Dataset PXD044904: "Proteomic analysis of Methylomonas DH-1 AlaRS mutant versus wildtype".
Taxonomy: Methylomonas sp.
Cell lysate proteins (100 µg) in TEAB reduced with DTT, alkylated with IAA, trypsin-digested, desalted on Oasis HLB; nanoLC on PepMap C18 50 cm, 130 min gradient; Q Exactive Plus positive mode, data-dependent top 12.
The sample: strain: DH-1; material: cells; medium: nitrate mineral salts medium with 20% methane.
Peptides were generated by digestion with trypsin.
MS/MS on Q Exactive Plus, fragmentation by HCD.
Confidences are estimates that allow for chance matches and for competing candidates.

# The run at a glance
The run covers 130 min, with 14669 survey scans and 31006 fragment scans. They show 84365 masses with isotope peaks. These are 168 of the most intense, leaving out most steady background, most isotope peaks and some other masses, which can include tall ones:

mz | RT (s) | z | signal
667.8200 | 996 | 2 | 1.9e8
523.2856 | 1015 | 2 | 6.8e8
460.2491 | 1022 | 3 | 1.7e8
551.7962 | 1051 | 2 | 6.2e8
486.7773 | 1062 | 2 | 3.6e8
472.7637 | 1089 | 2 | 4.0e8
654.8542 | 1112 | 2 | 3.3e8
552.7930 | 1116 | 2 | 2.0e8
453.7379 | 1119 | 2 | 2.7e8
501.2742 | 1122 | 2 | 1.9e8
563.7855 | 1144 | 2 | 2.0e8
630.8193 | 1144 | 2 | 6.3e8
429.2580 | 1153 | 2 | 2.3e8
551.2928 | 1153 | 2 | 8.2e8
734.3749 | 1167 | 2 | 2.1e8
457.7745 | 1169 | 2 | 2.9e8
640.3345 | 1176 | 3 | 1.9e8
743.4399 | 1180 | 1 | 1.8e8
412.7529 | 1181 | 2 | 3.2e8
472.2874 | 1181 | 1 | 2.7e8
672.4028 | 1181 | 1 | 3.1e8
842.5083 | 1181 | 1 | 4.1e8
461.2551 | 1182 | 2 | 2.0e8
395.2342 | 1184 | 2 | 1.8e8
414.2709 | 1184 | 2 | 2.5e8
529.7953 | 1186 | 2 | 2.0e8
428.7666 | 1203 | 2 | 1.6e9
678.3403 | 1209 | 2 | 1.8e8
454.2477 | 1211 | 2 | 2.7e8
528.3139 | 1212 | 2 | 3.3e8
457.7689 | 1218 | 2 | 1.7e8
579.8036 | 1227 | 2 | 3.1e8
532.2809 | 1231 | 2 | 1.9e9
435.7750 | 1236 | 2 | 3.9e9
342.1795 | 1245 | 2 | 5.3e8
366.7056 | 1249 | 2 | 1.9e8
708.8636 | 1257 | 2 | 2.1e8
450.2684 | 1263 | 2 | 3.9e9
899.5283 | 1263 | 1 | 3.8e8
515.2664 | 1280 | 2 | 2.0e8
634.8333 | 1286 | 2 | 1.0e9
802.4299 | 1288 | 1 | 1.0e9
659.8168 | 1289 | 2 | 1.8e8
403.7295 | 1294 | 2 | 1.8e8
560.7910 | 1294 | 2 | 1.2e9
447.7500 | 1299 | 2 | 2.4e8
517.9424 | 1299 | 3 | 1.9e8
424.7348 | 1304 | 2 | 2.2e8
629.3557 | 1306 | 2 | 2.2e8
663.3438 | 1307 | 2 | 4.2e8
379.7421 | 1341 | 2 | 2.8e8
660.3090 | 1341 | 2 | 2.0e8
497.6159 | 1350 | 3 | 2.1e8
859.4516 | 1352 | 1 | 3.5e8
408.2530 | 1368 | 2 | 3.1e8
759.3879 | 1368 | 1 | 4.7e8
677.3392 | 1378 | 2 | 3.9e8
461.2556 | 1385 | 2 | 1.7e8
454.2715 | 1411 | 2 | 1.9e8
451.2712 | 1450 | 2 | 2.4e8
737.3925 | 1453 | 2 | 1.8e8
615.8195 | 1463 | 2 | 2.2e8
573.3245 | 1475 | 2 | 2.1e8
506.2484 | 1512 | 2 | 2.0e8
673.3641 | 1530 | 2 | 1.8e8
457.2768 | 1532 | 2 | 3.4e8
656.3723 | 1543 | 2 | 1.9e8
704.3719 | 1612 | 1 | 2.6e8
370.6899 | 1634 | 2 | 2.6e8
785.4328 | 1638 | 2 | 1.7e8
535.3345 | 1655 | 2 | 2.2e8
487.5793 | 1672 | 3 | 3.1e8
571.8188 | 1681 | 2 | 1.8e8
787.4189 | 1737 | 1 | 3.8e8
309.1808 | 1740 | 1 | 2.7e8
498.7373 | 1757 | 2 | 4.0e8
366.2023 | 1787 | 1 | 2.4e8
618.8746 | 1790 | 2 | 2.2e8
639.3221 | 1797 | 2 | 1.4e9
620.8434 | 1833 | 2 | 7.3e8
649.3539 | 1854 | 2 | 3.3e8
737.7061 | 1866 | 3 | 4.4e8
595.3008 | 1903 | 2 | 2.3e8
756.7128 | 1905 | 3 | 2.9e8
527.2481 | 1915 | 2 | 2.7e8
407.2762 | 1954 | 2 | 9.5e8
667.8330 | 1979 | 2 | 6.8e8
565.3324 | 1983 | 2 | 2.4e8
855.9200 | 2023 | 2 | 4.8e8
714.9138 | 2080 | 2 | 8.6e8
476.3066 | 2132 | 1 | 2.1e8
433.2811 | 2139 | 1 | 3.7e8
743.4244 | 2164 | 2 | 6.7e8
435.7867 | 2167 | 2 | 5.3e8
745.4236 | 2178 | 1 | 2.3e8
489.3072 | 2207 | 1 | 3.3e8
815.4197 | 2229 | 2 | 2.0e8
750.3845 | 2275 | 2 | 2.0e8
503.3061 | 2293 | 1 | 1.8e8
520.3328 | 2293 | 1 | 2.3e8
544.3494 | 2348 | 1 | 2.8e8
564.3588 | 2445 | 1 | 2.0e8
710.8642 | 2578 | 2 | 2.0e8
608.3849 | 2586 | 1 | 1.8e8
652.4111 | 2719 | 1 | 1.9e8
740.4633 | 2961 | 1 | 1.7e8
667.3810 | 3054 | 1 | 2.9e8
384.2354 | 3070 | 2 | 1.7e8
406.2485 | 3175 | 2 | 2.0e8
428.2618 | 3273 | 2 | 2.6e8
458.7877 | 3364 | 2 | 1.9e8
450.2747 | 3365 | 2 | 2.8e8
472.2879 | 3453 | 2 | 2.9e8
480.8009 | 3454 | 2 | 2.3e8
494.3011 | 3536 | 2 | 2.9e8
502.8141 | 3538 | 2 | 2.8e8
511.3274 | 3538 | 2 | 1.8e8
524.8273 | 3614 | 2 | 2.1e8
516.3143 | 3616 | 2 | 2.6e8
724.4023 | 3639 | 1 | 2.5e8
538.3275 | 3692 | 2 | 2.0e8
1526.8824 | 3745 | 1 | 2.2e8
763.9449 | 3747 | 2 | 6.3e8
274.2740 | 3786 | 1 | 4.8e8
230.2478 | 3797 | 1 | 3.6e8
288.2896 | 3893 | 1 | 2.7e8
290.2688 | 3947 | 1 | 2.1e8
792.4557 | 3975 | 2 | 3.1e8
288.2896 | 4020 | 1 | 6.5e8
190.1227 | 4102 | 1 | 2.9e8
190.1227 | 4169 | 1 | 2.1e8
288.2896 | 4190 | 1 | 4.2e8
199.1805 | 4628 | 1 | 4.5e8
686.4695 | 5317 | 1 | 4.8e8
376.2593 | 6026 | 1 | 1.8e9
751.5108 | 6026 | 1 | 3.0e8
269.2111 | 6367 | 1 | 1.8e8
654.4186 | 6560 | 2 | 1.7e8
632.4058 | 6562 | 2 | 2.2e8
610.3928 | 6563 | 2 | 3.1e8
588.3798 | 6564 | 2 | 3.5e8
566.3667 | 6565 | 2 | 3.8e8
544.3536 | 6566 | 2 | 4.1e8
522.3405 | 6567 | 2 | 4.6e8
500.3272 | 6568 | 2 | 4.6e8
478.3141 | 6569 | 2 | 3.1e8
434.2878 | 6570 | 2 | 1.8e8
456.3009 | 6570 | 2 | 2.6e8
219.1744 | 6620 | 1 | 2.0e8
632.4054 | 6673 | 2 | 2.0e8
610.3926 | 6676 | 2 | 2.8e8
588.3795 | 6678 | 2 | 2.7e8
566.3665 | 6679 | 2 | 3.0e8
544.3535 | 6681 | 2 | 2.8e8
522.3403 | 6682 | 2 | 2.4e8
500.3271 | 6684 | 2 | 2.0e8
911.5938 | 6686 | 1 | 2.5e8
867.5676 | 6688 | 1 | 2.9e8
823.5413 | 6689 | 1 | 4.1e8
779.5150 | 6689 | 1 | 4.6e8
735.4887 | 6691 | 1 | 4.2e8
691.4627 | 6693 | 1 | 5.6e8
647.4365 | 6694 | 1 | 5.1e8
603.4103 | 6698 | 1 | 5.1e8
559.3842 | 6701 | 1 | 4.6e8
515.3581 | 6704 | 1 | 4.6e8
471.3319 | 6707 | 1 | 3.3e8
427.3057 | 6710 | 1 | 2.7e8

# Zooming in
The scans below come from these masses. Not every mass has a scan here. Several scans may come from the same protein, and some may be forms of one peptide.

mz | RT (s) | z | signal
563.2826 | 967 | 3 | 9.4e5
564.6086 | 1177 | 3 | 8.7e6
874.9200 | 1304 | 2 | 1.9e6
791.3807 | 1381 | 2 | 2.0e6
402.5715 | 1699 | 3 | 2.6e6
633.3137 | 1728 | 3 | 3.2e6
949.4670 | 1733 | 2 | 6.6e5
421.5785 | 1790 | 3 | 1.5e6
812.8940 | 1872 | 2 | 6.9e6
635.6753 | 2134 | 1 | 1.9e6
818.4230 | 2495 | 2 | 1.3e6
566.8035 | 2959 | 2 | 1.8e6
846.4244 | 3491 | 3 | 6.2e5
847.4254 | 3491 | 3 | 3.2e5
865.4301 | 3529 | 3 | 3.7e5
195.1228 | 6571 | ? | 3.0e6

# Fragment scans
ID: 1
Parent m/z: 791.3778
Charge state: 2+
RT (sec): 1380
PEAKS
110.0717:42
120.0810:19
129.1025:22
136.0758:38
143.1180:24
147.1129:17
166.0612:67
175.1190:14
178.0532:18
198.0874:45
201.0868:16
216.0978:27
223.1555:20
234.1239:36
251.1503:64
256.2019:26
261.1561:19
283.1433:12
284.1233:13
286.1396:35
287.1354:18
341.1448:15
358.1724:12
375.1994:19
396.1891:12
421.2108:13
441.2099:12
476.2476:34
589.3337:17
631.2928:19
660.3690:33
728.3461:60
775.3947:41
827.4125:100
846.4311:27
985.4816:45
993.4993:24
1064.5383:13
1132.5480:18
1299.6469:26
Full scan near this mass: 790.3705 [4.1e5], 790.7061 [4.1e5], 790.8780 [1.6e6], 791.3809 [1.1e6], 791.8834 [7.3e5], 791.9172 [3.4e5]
Likeliest peptide: LGDYFGTPAGNANQR selected as M+1 (90%)
Fragment assignments:
120.0810,imm. F
136.0758,imm. Y
143.1180,a2
175.1190,y1
286.1396,b3
827.4125,y8
985.4816,y10
1132.5480,y11

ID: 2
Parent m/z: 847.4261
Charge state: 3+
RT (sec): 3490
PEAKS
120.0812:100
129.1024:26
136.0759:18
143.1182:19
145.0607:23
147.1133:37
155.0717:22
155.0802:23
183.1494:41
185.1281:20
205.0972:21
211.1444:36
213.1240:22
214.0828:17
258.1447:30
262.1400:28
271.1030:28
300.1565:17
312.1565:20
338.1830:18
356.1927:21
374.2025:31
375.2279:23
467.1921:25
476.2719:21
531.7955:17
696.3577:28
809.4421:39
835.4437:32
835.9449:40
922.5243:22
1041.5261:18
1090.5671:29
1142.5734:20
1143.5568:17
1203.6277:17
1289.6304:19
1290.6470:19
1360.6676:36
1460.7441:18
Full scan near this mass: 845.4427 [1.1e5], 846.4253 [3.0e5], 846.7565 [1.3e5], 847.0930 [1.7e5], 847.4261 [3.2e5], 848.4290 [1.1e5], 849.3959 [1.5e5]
Likeliest peptide: GSSGLFGFDPIVAFTHEAETVLDK selected as M+3 (90%)
Fragment assignments:
120.0812,imm. F
129.1024,y1-H2O
145.0607,b2
147.1133,y1
214.0828,b3-H2O
258.1447,internal-SGL
262.1400,y2
271.1030,b4-H2O
375.2279,y3
467.1921,internal-FGFD
835.4437,y15++
835.9449,y15++ M+1
1041.5261,y9
1142.5734,y10
1289.6304,y11
1360.6676,y12

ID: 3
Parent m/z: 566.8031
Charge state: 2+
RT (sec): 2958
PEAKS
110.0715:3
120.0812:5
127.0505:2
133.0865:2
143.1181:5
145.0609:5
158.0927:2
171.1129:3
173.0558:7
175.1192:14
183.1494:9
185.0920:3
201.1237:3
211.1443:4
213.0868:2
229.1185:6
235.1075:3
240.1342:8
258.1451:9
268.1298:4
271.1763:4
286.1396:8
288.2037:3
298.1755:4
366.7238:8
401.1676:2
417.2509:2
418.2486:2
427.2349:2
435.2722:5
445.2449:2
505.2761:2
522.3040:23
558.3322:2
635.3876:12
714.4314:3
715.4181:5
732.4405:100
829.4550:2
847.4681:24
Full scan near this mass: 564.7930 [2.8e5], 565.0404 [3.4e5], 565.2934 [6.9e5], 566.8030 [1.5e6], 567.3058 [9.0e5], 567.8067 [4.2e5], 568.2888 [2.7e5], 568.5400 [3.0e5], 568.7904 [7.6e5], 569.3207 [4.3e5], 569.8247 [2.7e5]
Likeliest peptide: DGIDPLSFLR (99%)
Fragment assignments:
120.0812,imm. F
143.1181,internal-GI-CO
145.0609,a2
158.0927,y1-NH3
171.1129,internal-GI
173.0558,b2
175.1192,y1
183.1494,internal-PL-CO
185.0920,internal-DP-CO
201.1237,internal-LS
211.1443,internal-PL
213.0868,internal-DP
229.1185,internal-ID
235.1075,internal-SF
258.1451,a3
268.1298,b3-H2O
271.1763,y2-NH3
286.1396,b3
288.2037,y2
298.1755,internal-PLS
366.7238,y6++
401.1676,b4
418.2486,y3-NH3
435.2722,y3
445.2449,internal-PLSF
505.2761,y4-NH3
522.3040,y4
558.3322,internal-PLSFL
635.3876,y5
714.4314,y6-H2O
715.4181,y6-NH3
732.4405,y6
829.4550,y7-H2O
847.4681,y7

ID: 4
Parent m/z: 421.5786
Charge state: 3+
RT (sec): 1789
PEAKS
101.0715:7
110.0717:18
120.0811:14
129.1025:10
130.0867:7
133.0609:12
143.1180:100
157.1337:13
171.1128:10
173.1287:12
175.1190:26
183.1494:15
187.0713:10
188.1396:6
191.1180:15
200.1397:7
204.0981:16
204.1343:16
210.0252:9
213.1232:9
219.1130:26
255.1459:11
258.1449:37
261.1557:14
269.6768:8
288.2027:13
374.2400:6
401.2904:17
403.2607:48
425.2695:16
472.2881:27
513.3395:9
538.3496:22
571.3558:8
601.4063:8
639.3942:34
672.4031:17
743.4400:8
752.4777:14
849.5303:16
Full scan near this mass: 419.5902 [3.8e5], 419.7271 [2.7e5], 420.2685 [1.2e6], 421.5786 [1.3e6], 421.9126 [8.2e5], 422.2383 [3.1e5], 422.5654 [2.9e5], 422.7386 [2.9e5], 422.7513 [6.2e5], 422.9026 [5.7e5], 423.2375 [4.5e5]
Likeliest peptide: [Carbamidomethyl]-IQDPLTHLIR (90%)
Fragment assignments:
101.0715,imm. Q
110.0717,imm. H
143.1180,a1
171.1128,b1
175.1190,y1
269.6768,y4++
288.2027,y2
401.2904,y3
425.2695,y7++
538.3496,y4
639.3942,y5
752.4777,y6
849.5303,y7

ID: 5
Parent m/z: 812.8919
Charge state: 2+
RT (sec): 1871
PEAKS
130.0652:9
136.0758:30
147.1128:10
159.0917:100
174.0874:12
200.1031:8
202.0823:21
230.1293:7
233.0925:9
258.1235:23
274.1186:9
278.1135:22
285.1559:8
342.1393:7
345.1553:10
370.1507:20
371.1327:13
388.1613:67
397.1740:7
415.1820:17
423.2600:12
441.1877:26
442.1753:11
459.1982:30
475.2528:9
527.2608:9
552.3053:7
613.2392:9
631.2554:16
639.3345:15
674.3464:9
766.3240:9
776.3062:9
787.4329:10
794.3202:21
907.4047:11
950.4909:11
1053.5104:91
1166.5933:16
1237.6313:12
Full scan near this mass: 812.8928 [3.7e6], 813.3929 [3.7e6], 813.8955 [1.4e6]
Likeliest peptide: NSWALPSTESEYIK (90%)
Fragment assignments:
136.0758,imm. Y
147.1128,y1
159.0917,imm. W
174.0874,a2
202.0823,b2
230.1293,internal-WA-CO
258.1235,internal-WA
274.1186,internal-SW
345.1553,internal-SWA
370.1507,b3-H2O
371.1327,b3-NH3
388.1613,b3
415.1820,internal-PSTE
423.2600,y3
441.1877,b4-H2O
442.1753,b4-NH3
459.1982,b4
527.2608,y9++
552.3053,y4
631.2554,internal-PSTESE
639.3345,y5
1053.5104,y9
1166.5933,y10
1237.6313,y11
Further peaks fit a co-eluting peptide: YNLGNLYLAQAQEK/2 at m/z 812.92, with b2 278.1135, y4 475.2528, y6 674.3464, y7 787.4329, y8 950.4909

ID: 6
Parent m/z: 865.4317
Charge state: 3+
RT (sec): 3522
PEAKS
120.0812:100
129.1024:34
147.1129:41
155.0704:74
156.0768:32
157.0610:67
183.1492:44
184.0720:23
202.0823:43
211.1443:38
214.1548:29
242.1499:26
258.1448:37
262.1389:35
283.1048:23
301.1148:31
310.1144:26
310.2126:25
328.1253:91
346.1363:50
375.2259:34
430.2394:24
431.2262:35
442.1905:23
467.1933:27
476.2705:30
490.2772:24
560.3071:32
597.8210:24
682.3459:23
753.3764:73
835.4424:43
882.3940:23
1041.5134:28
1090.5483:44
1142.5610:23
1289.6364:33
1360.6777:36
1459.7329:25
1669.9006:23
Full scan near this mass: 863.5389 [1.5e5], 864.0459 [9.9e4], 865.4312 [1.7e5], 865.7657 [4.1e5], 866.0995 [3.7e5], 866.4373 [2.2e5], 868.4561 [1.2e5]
Likeliest peptide: [Carbamidomethyl]-GSSGLFGFDPIVAFTHEAETVLDK (40%); or none of these (60%)
Fragment assignments:
120.0812,imm. F
129.1024,y1-H2O
147.1129,y1
183.1492,internal-PI-CO
184.0720,b2-H2O
202.0823,b2
211.1443,internal-PI
258.1448,internal-SGL
262.1389,y2
310.2126,internal-PIV
328.1253,b4-H2O
346.1363,b4
375.2259,y3
467.1933,internal-FGFD
835.4424,y15++
1041.5134,y9
1142.5610,y10
1289.6364,y11
1360.6777,y12
1459.7329,y13
1669.9006,y15

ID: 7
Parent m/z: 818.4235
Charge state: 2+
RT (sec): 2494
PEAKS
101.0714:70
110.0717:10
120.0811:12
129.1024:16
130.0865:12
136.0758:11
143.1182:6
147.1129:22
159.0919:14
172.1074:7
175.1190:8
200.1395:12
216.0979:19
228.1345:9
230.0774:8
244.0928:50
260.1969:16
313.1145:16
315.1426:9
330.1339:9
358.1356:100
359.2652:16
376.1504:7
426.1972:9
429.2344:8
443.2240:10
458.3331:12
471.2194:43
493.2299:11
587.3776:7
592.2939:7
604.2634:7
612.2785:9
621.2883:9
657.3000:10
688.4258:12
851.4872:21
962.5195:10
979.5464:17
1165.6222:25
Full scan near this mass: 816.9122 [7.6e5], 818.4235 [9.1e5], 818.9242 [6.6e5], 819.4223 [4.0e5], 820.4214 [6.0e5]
Likeliest peptide: [Carbamidomethyl]-ADNLWQYTEVVIK (75%); or none of these (25%)
Fragment assignments:
101.0714,a1
129.1024,y1-H2O
130.0865,y1-NH3
136.0758,imm. Y
147.1129,y1
159.0919,imm. W
200.1395,internal-NL-CO
216.0979,a2
228.1345,internal-NL
230.0774,internal-DN
244.0928,b2
260.1969,y2
315.1426,internal-WQ
358.1356,b3
359.2652,y3
429.2344,internal-TEVV
443.2240,a4
458.3331,y4
471.2194,b4
493.2299,internal-YTEV
587.3776,y5
657.3000,b5
688.4258,y6
851.4872,y7
962.5195,y8-NH3
979.5464,y8
1165.6222,y9

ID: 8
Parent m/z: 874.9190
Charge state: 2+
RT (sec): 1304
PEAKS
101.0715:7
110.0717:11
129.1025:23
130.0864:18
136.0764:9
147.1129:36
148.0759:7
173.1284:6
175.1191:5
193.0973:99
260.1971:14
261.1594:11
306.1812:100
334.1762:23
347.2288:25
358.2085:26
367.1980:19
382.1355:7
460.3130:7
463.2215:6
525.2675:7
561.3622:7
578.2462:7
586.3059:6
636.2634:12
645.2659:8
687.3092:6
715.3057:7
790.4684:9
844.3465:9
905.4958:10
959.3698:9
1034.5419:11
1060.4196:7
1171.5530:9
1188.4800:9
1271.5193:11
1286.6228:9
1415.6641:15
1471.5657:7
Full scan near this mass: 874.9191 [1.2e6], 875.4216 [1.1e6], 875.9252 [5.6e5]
Likeliest peptide: [Carbamidomethyl]-YIEDHEDTQTLSIK (65%); or none of these (35%)
Fragment assignments:
101.0715,imm. Q
110.0717,imm. H
129.1025,y1-H2O
130.0864,y1-NH3
136.0764,imm. Y
147.1129,y1
193.0973,a1
260.1971,y2
306.1812,a2
334.1762,b2
347.2288,y3
382.1355,internal-EDH
460.3130,y4
463.2215,b3
561.3622,y5
578.2462,b4
586.3059,y10++
636.2634,b10-H2O++
645.2659,b10++
687.3092,a5
715.3057,b5
790.4684,y7
844.3465,b6
905.4958,y8
959.3698,b7
1034.5419,y9
1060.4196,b8
1188.4800,b9
1271.5193,b10-H2O
1286.6228,y11
1415.6641,y12

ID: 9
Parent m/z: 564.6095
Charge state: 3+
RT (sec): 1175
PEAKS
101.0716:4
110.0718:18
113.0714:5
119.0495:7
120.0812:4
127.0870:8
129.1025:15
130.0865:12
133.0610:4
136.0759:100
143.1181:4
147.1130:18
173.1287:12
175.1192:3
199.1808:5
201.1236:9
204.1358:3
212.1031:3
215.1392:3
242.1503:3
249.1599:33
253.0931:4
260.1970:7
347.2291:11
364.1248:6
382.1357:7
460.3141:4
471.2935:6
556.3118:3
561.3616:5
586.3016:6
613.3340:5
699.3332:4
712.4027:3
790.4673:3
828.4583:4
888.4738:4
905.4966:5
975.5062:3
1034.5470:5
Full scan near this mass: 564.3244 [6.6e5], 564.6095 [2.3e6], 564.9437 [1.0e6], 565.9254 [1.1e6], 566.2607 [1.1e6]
Likeliest peptide: YIEDHEDTQTLSIK (99%)
Fragment assignments:
101.0716,imm. Q
110.0718,imm. H
129.1025,y1-H2O
130.0865,y1-NH3
136.0759,imm. Y
147.1130,y1
173.1287,internal-LS-CO
201.1236,internal-LS
215.1392,internal-TL
249.1599,a2
253.0931,internal-DH
260.1970,y2
347.2291,y3
364.1248,internal-EDH-H2O
382.1357,internal-EDH
460.3141,y4
561.3616,y5
586.3016,y10++
699.3332,y12-H2O++
790.4673,y7
888.4738,y8-NH3
905.4966,y8
1034.5470,y9

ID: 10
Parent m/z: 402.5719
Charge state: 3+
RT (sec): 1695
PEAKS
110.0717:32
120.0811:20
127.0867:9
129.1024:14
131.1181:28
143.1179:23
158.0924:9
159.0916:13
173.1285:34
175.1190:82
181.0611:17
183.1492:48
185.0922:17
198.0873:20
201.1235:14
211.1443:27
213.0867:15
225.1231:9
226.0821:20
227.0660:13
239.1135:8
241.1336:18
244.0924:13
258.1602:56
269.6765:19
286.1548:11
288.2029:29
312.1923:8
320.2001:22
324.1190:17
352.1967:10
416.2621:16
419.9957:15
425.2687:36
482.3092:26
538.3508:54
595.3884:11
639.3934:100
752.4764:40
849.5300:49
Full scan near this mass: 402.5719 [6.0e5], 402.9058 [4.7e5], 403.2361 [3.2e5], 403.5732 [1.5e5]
Relative to scan 4, the neutral mass is about 57.02 Da lighter. Shared peaks include scan 4's y1, y2, y4, y4++, y5, y6, y7 and y7++.
Likeliest peptide: IQDPLTHLIR (99%)
Fragment assignments:
110.0717,imm. H
158.0924,y1-NH3
175.1190,y1
183.1492,internal-PL-CO
185.0922,internal-DP-CO
211.1443,internal-PL
213.0867,internal-DP
225.1231,b2-NH3
239.1135,internal-TH
244.0924,internal-QD
269.6765,y4++
288.2029,y2
312.1923,internal-PLT
320.2001,y5++
352.1967,internal-LTH
416.2621,y7-H2O++
425.2687,y7++
538.3508,y4
639.3934,y5
752.4764,y6
849.5300,y7

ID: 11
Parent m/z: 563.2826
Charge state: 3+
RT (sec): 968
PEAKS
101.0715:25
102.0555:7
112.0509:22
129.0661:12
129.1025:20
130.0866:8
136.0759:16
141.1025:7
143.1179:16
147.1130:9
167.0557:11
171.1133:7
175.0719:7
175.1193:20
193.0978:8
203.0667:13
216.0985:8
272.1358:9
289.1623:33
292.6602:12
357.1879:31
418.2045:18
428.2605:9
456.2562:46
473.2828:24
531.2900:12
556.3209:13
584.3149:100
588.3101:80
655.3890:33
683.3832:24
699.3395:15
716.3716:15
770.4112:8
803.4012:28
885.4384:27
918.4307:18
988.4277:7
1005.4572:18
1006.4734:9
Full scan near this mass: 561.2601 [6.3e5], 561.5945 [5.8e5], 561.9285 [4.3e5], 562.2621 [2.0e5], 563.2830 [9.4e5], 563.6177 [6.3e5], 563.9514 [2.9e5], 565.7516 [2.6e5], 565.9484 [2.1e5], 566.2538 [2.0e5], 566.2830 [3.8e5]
Likeliest peptide: RAEVQVSDSQGLENR (99%)
Fragment assignments:
101.0715,imm. Q
102.0555,imm. E
143.1179,internal-GL-CO
171.1133,internal-GL
175.0719,internal-SD-CO
175.1193,y1
203.0667,internal-SD
216.0985,internal-SQ
272.1358,y2-NH3
289.1623,y2
292.6602,b5++
357.1879,b3
418.2045,y3
428.2605,a4
456.2562,b4
531.2900,y4
556.3209,a5
584.3149,b5
588.3101,y5
655.3890,a6
683.3832,b6
699.3395,y6-NH3
716.3716,y6
770.4112,b7
803.4012,y7
885.4384,b8
918.4307,y8
988.4277,y9-NH3
1005.4572,y9

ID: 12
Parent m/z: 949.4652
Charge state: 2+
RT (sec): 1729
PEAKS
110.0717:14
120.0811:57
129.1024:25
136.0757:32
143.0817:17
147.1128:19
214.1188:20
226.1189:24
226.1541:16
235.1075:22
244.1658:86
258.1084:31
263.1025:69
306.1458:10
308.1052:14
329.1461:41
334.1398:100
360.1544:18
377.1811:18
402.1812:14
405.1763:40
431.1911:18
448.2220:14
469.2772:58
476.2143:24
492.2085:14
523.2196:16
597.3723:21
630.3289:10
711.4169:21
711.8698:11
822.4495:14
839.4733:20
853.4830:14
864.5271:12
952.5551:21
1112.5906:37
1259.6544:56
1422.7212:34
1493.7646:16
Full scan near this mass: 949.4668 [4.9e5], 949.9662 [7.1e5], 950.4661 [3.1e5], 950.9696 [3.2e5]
Likeliest peptide: FDAAAYFC[Carbamidomethyl]LQNKPQPK (99%)
Fragment assignments:
120.0811,imm. F
129.1024,y1-H2O
136.0757,imm. Y
143.0817,internal-AA
147.1128,y1
214.1188,internal-AAA
226.1189,internal-PQ
226.1541,y2-H2O
235.1075,a2
244.1658,y2
258.1084,internal-DAA
263.1025,b2
306.1458,a3
308.1052,internal-FC[Carbamidomethyl]
329.1461,internal-DAAA
334.1398,b3
377.1811,a4
402.1812,internal-C[Carbamidomethyl]LQ
405.1763,b4
448.2220,a5
469.2772,y4
476.2143,b5
597.3723,y5
630.3289,y10++
711.4169,y6
711.8698,y11++
822.4495,y7-NH3
839.4733,y7
952.5551,y8
1112.5906,y9
1259.6544,y10
1422.7212,y11
1493.7646,y12

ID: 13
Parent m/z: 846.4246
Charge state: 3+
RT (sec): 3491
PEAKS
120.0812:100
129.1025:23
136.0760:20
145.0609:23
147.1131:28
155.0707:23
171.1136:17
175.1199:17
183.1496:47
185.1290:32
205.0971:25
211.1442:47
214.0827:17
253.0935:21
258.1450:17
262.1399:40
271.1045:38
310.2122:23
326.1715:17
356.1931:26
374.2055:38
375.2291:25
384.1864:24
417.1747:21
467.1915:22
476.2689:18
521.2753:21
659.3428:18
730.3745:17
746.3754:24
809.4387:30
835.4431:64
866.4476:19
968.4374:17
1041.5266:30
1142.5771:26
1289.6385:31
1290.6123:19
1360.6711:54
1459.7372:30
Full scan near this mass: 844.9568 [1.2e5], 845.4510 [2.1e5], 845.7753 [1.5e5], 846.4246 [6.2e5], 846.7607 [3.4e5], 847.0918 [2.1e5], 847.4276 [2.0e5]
Likeliest peptide: GSSGLFGFDPIVAFTHEAETVLDK (90%)
Fragment assignments:
120.0812,imm. F
129.1025,y1-H2O
145.0609,b2
147.1131,y1
171.1136,internal-GL
183.1496,internal-PI-CO
205.0971,internal-FG
211.1442,internal-PI
214.0827,b3-H2O
258.1450,internal-SGL
262.1399,y2
271.1045,b4-H2O
310.2122,internal-PIV
326.1715,internal-DPI
384.1864,b5-H2O
417.1747,internal-GFDP
467.1915,internal-FGFD
730.3745,y13++
835.4431,y15++
1041.5266,y9
1142.5771,y10
1289.6385,y11
1360.6711,y12
1459.7372,y13

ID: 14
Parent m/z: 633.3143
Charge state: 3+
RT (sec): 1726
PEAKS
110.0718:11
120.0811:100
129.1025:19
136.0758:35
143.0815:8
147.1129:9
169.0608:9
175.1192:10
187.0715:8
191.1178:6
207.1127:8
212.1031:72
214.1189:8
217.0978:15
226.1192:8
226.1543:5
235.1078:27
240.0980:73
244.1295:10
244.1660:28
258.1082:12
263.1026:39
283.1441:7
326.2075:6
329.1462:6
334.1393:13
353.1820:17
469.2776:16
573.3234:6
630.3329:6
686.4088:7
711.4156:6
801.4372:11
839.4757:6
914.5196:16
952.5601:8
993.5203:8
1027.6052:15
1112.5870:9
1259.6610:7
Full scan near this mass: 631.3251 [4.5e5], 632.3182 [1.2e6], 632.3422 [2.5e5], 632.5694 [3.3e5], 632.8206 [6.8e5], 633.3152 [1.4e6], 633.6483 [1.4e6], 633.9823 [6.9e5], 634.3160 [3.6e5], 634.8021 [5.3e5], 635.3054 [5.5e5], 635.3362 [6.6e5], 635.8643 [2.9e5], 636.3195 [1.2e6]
Same neutral mass as scan 12, in a different charge state and at about the same time. The peaks in common include that scan's y2, y4, y6, y7, y8, y9, y10 and y10++.
Likeliest peptide: FDAAAYFC[Carbamidomethyl]LQNKPQPK (99%)
Fragment assignments:
120.0811,imm. F
129.1025,y1-H2O
136.0758,imm. Y
143.0815,internal-AA
147.1129,y1
187.0715,internal-DA
214.1189,internal-AAA
226.1192,internal-PQ
226.1543,y2-H2O
235.1078,a2
244.1660,y2
258.1082,internal-DAA
263.1026,b2
329.1462,internal-DAAA
334.1393,b3
469.2776,y4
630.3329,y10++
711.4156,y6
839.4757,y7
952.5601,y8
1112.5870,y9
1259.6610,y10

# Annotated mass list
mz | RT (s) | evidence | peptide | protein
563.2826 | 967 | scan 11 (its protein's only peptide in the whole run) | RAEVQVSDSQGLENR | DUF3999 domain-containing protein (A0AA91I463) (rests on one peptide)
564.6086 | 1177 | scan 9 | YIEDHEDTQTLSIK | Lipoprotein (A0A177NHG4)
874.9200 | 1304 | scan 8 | [Carbamidomethyl]-YIEDHEDTQTLSIK (uncertain) | Lipoprotein (A0A177NHG4), if the peptide is right
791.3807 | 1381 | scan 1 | LGDYFGTPAGNANQR selected as M+1 | Chemotaxis protein CheA (A0AA91DBK6)
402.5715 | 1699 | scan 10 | IQDPLTHLIR | Chemotaxis protein CheA (A0AA91DBK6)
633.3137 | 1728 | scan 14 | FDAAAYFC[Carbamidomethyl]LQNKPQPK | Lipoprotein (A0A177NHG4)
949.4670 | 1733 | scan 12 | FDAAAYFC[Carbamidomethyl]LQNKPQPK | Lipoprotein (A0A177NHG4)
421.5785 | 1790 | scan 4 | [Carbamidomethyl]-IQDPLTHLIR | Chemotaxis protein CheA (A0AA91DBK6)
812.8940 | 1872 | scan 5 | NSWALPSTESEYIK | DUF2333 domain-containing protein (A0A177NPE4)
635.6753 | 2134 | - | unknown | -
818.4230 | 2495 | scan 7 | [Carbamidomethyl]-ADNLWQYTEVVIK (uncertain) | DUF2333 domain-containing protein (A0A177NPE4), if the peptide is right
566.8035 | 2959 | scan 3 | DGIDPLSFLR | Chemotaxis protein CheA (A0AA91DBK6)
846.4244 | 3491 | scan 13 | GSSGLFGFDPIVAFTHEAETVLDK | Chemotaxis protein CheA (A0AA91DBK6)
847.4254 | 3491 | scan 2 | GSSGLFGFDPIVAFTHEAETVLDK selected as M+3 | Chemotaxis protein CheA (A0AA91DBK6)
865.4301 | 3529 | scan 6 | [Carbamidomethyl]-GSSGLFGFDPIVAFTHEAETVLDK (only a guess) | Chemotaxis protein CheA (A0AA91DBK6), if the peptide is right
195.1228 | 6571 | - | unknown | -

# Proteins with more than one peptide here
- Scans 1, 2, 3, 4, 10 and 13: 4 peptides of Chemotaxis protein CheA (A1356_13745, A0AA91DBK6, Methylomonas koyamae). These scans cover residues 51-74, 173-182, 446-455 and 640-654 of its 736 residues. Scan 6 may belong here too.
- Scans 9, 12 and 14: 2 peptides of Lipoprotein (A1356_00915, A0A177NHG4, Methylomonas koyamae). These scans cover residues 109-138 of its 152 residues. Scan 8 may belong here too.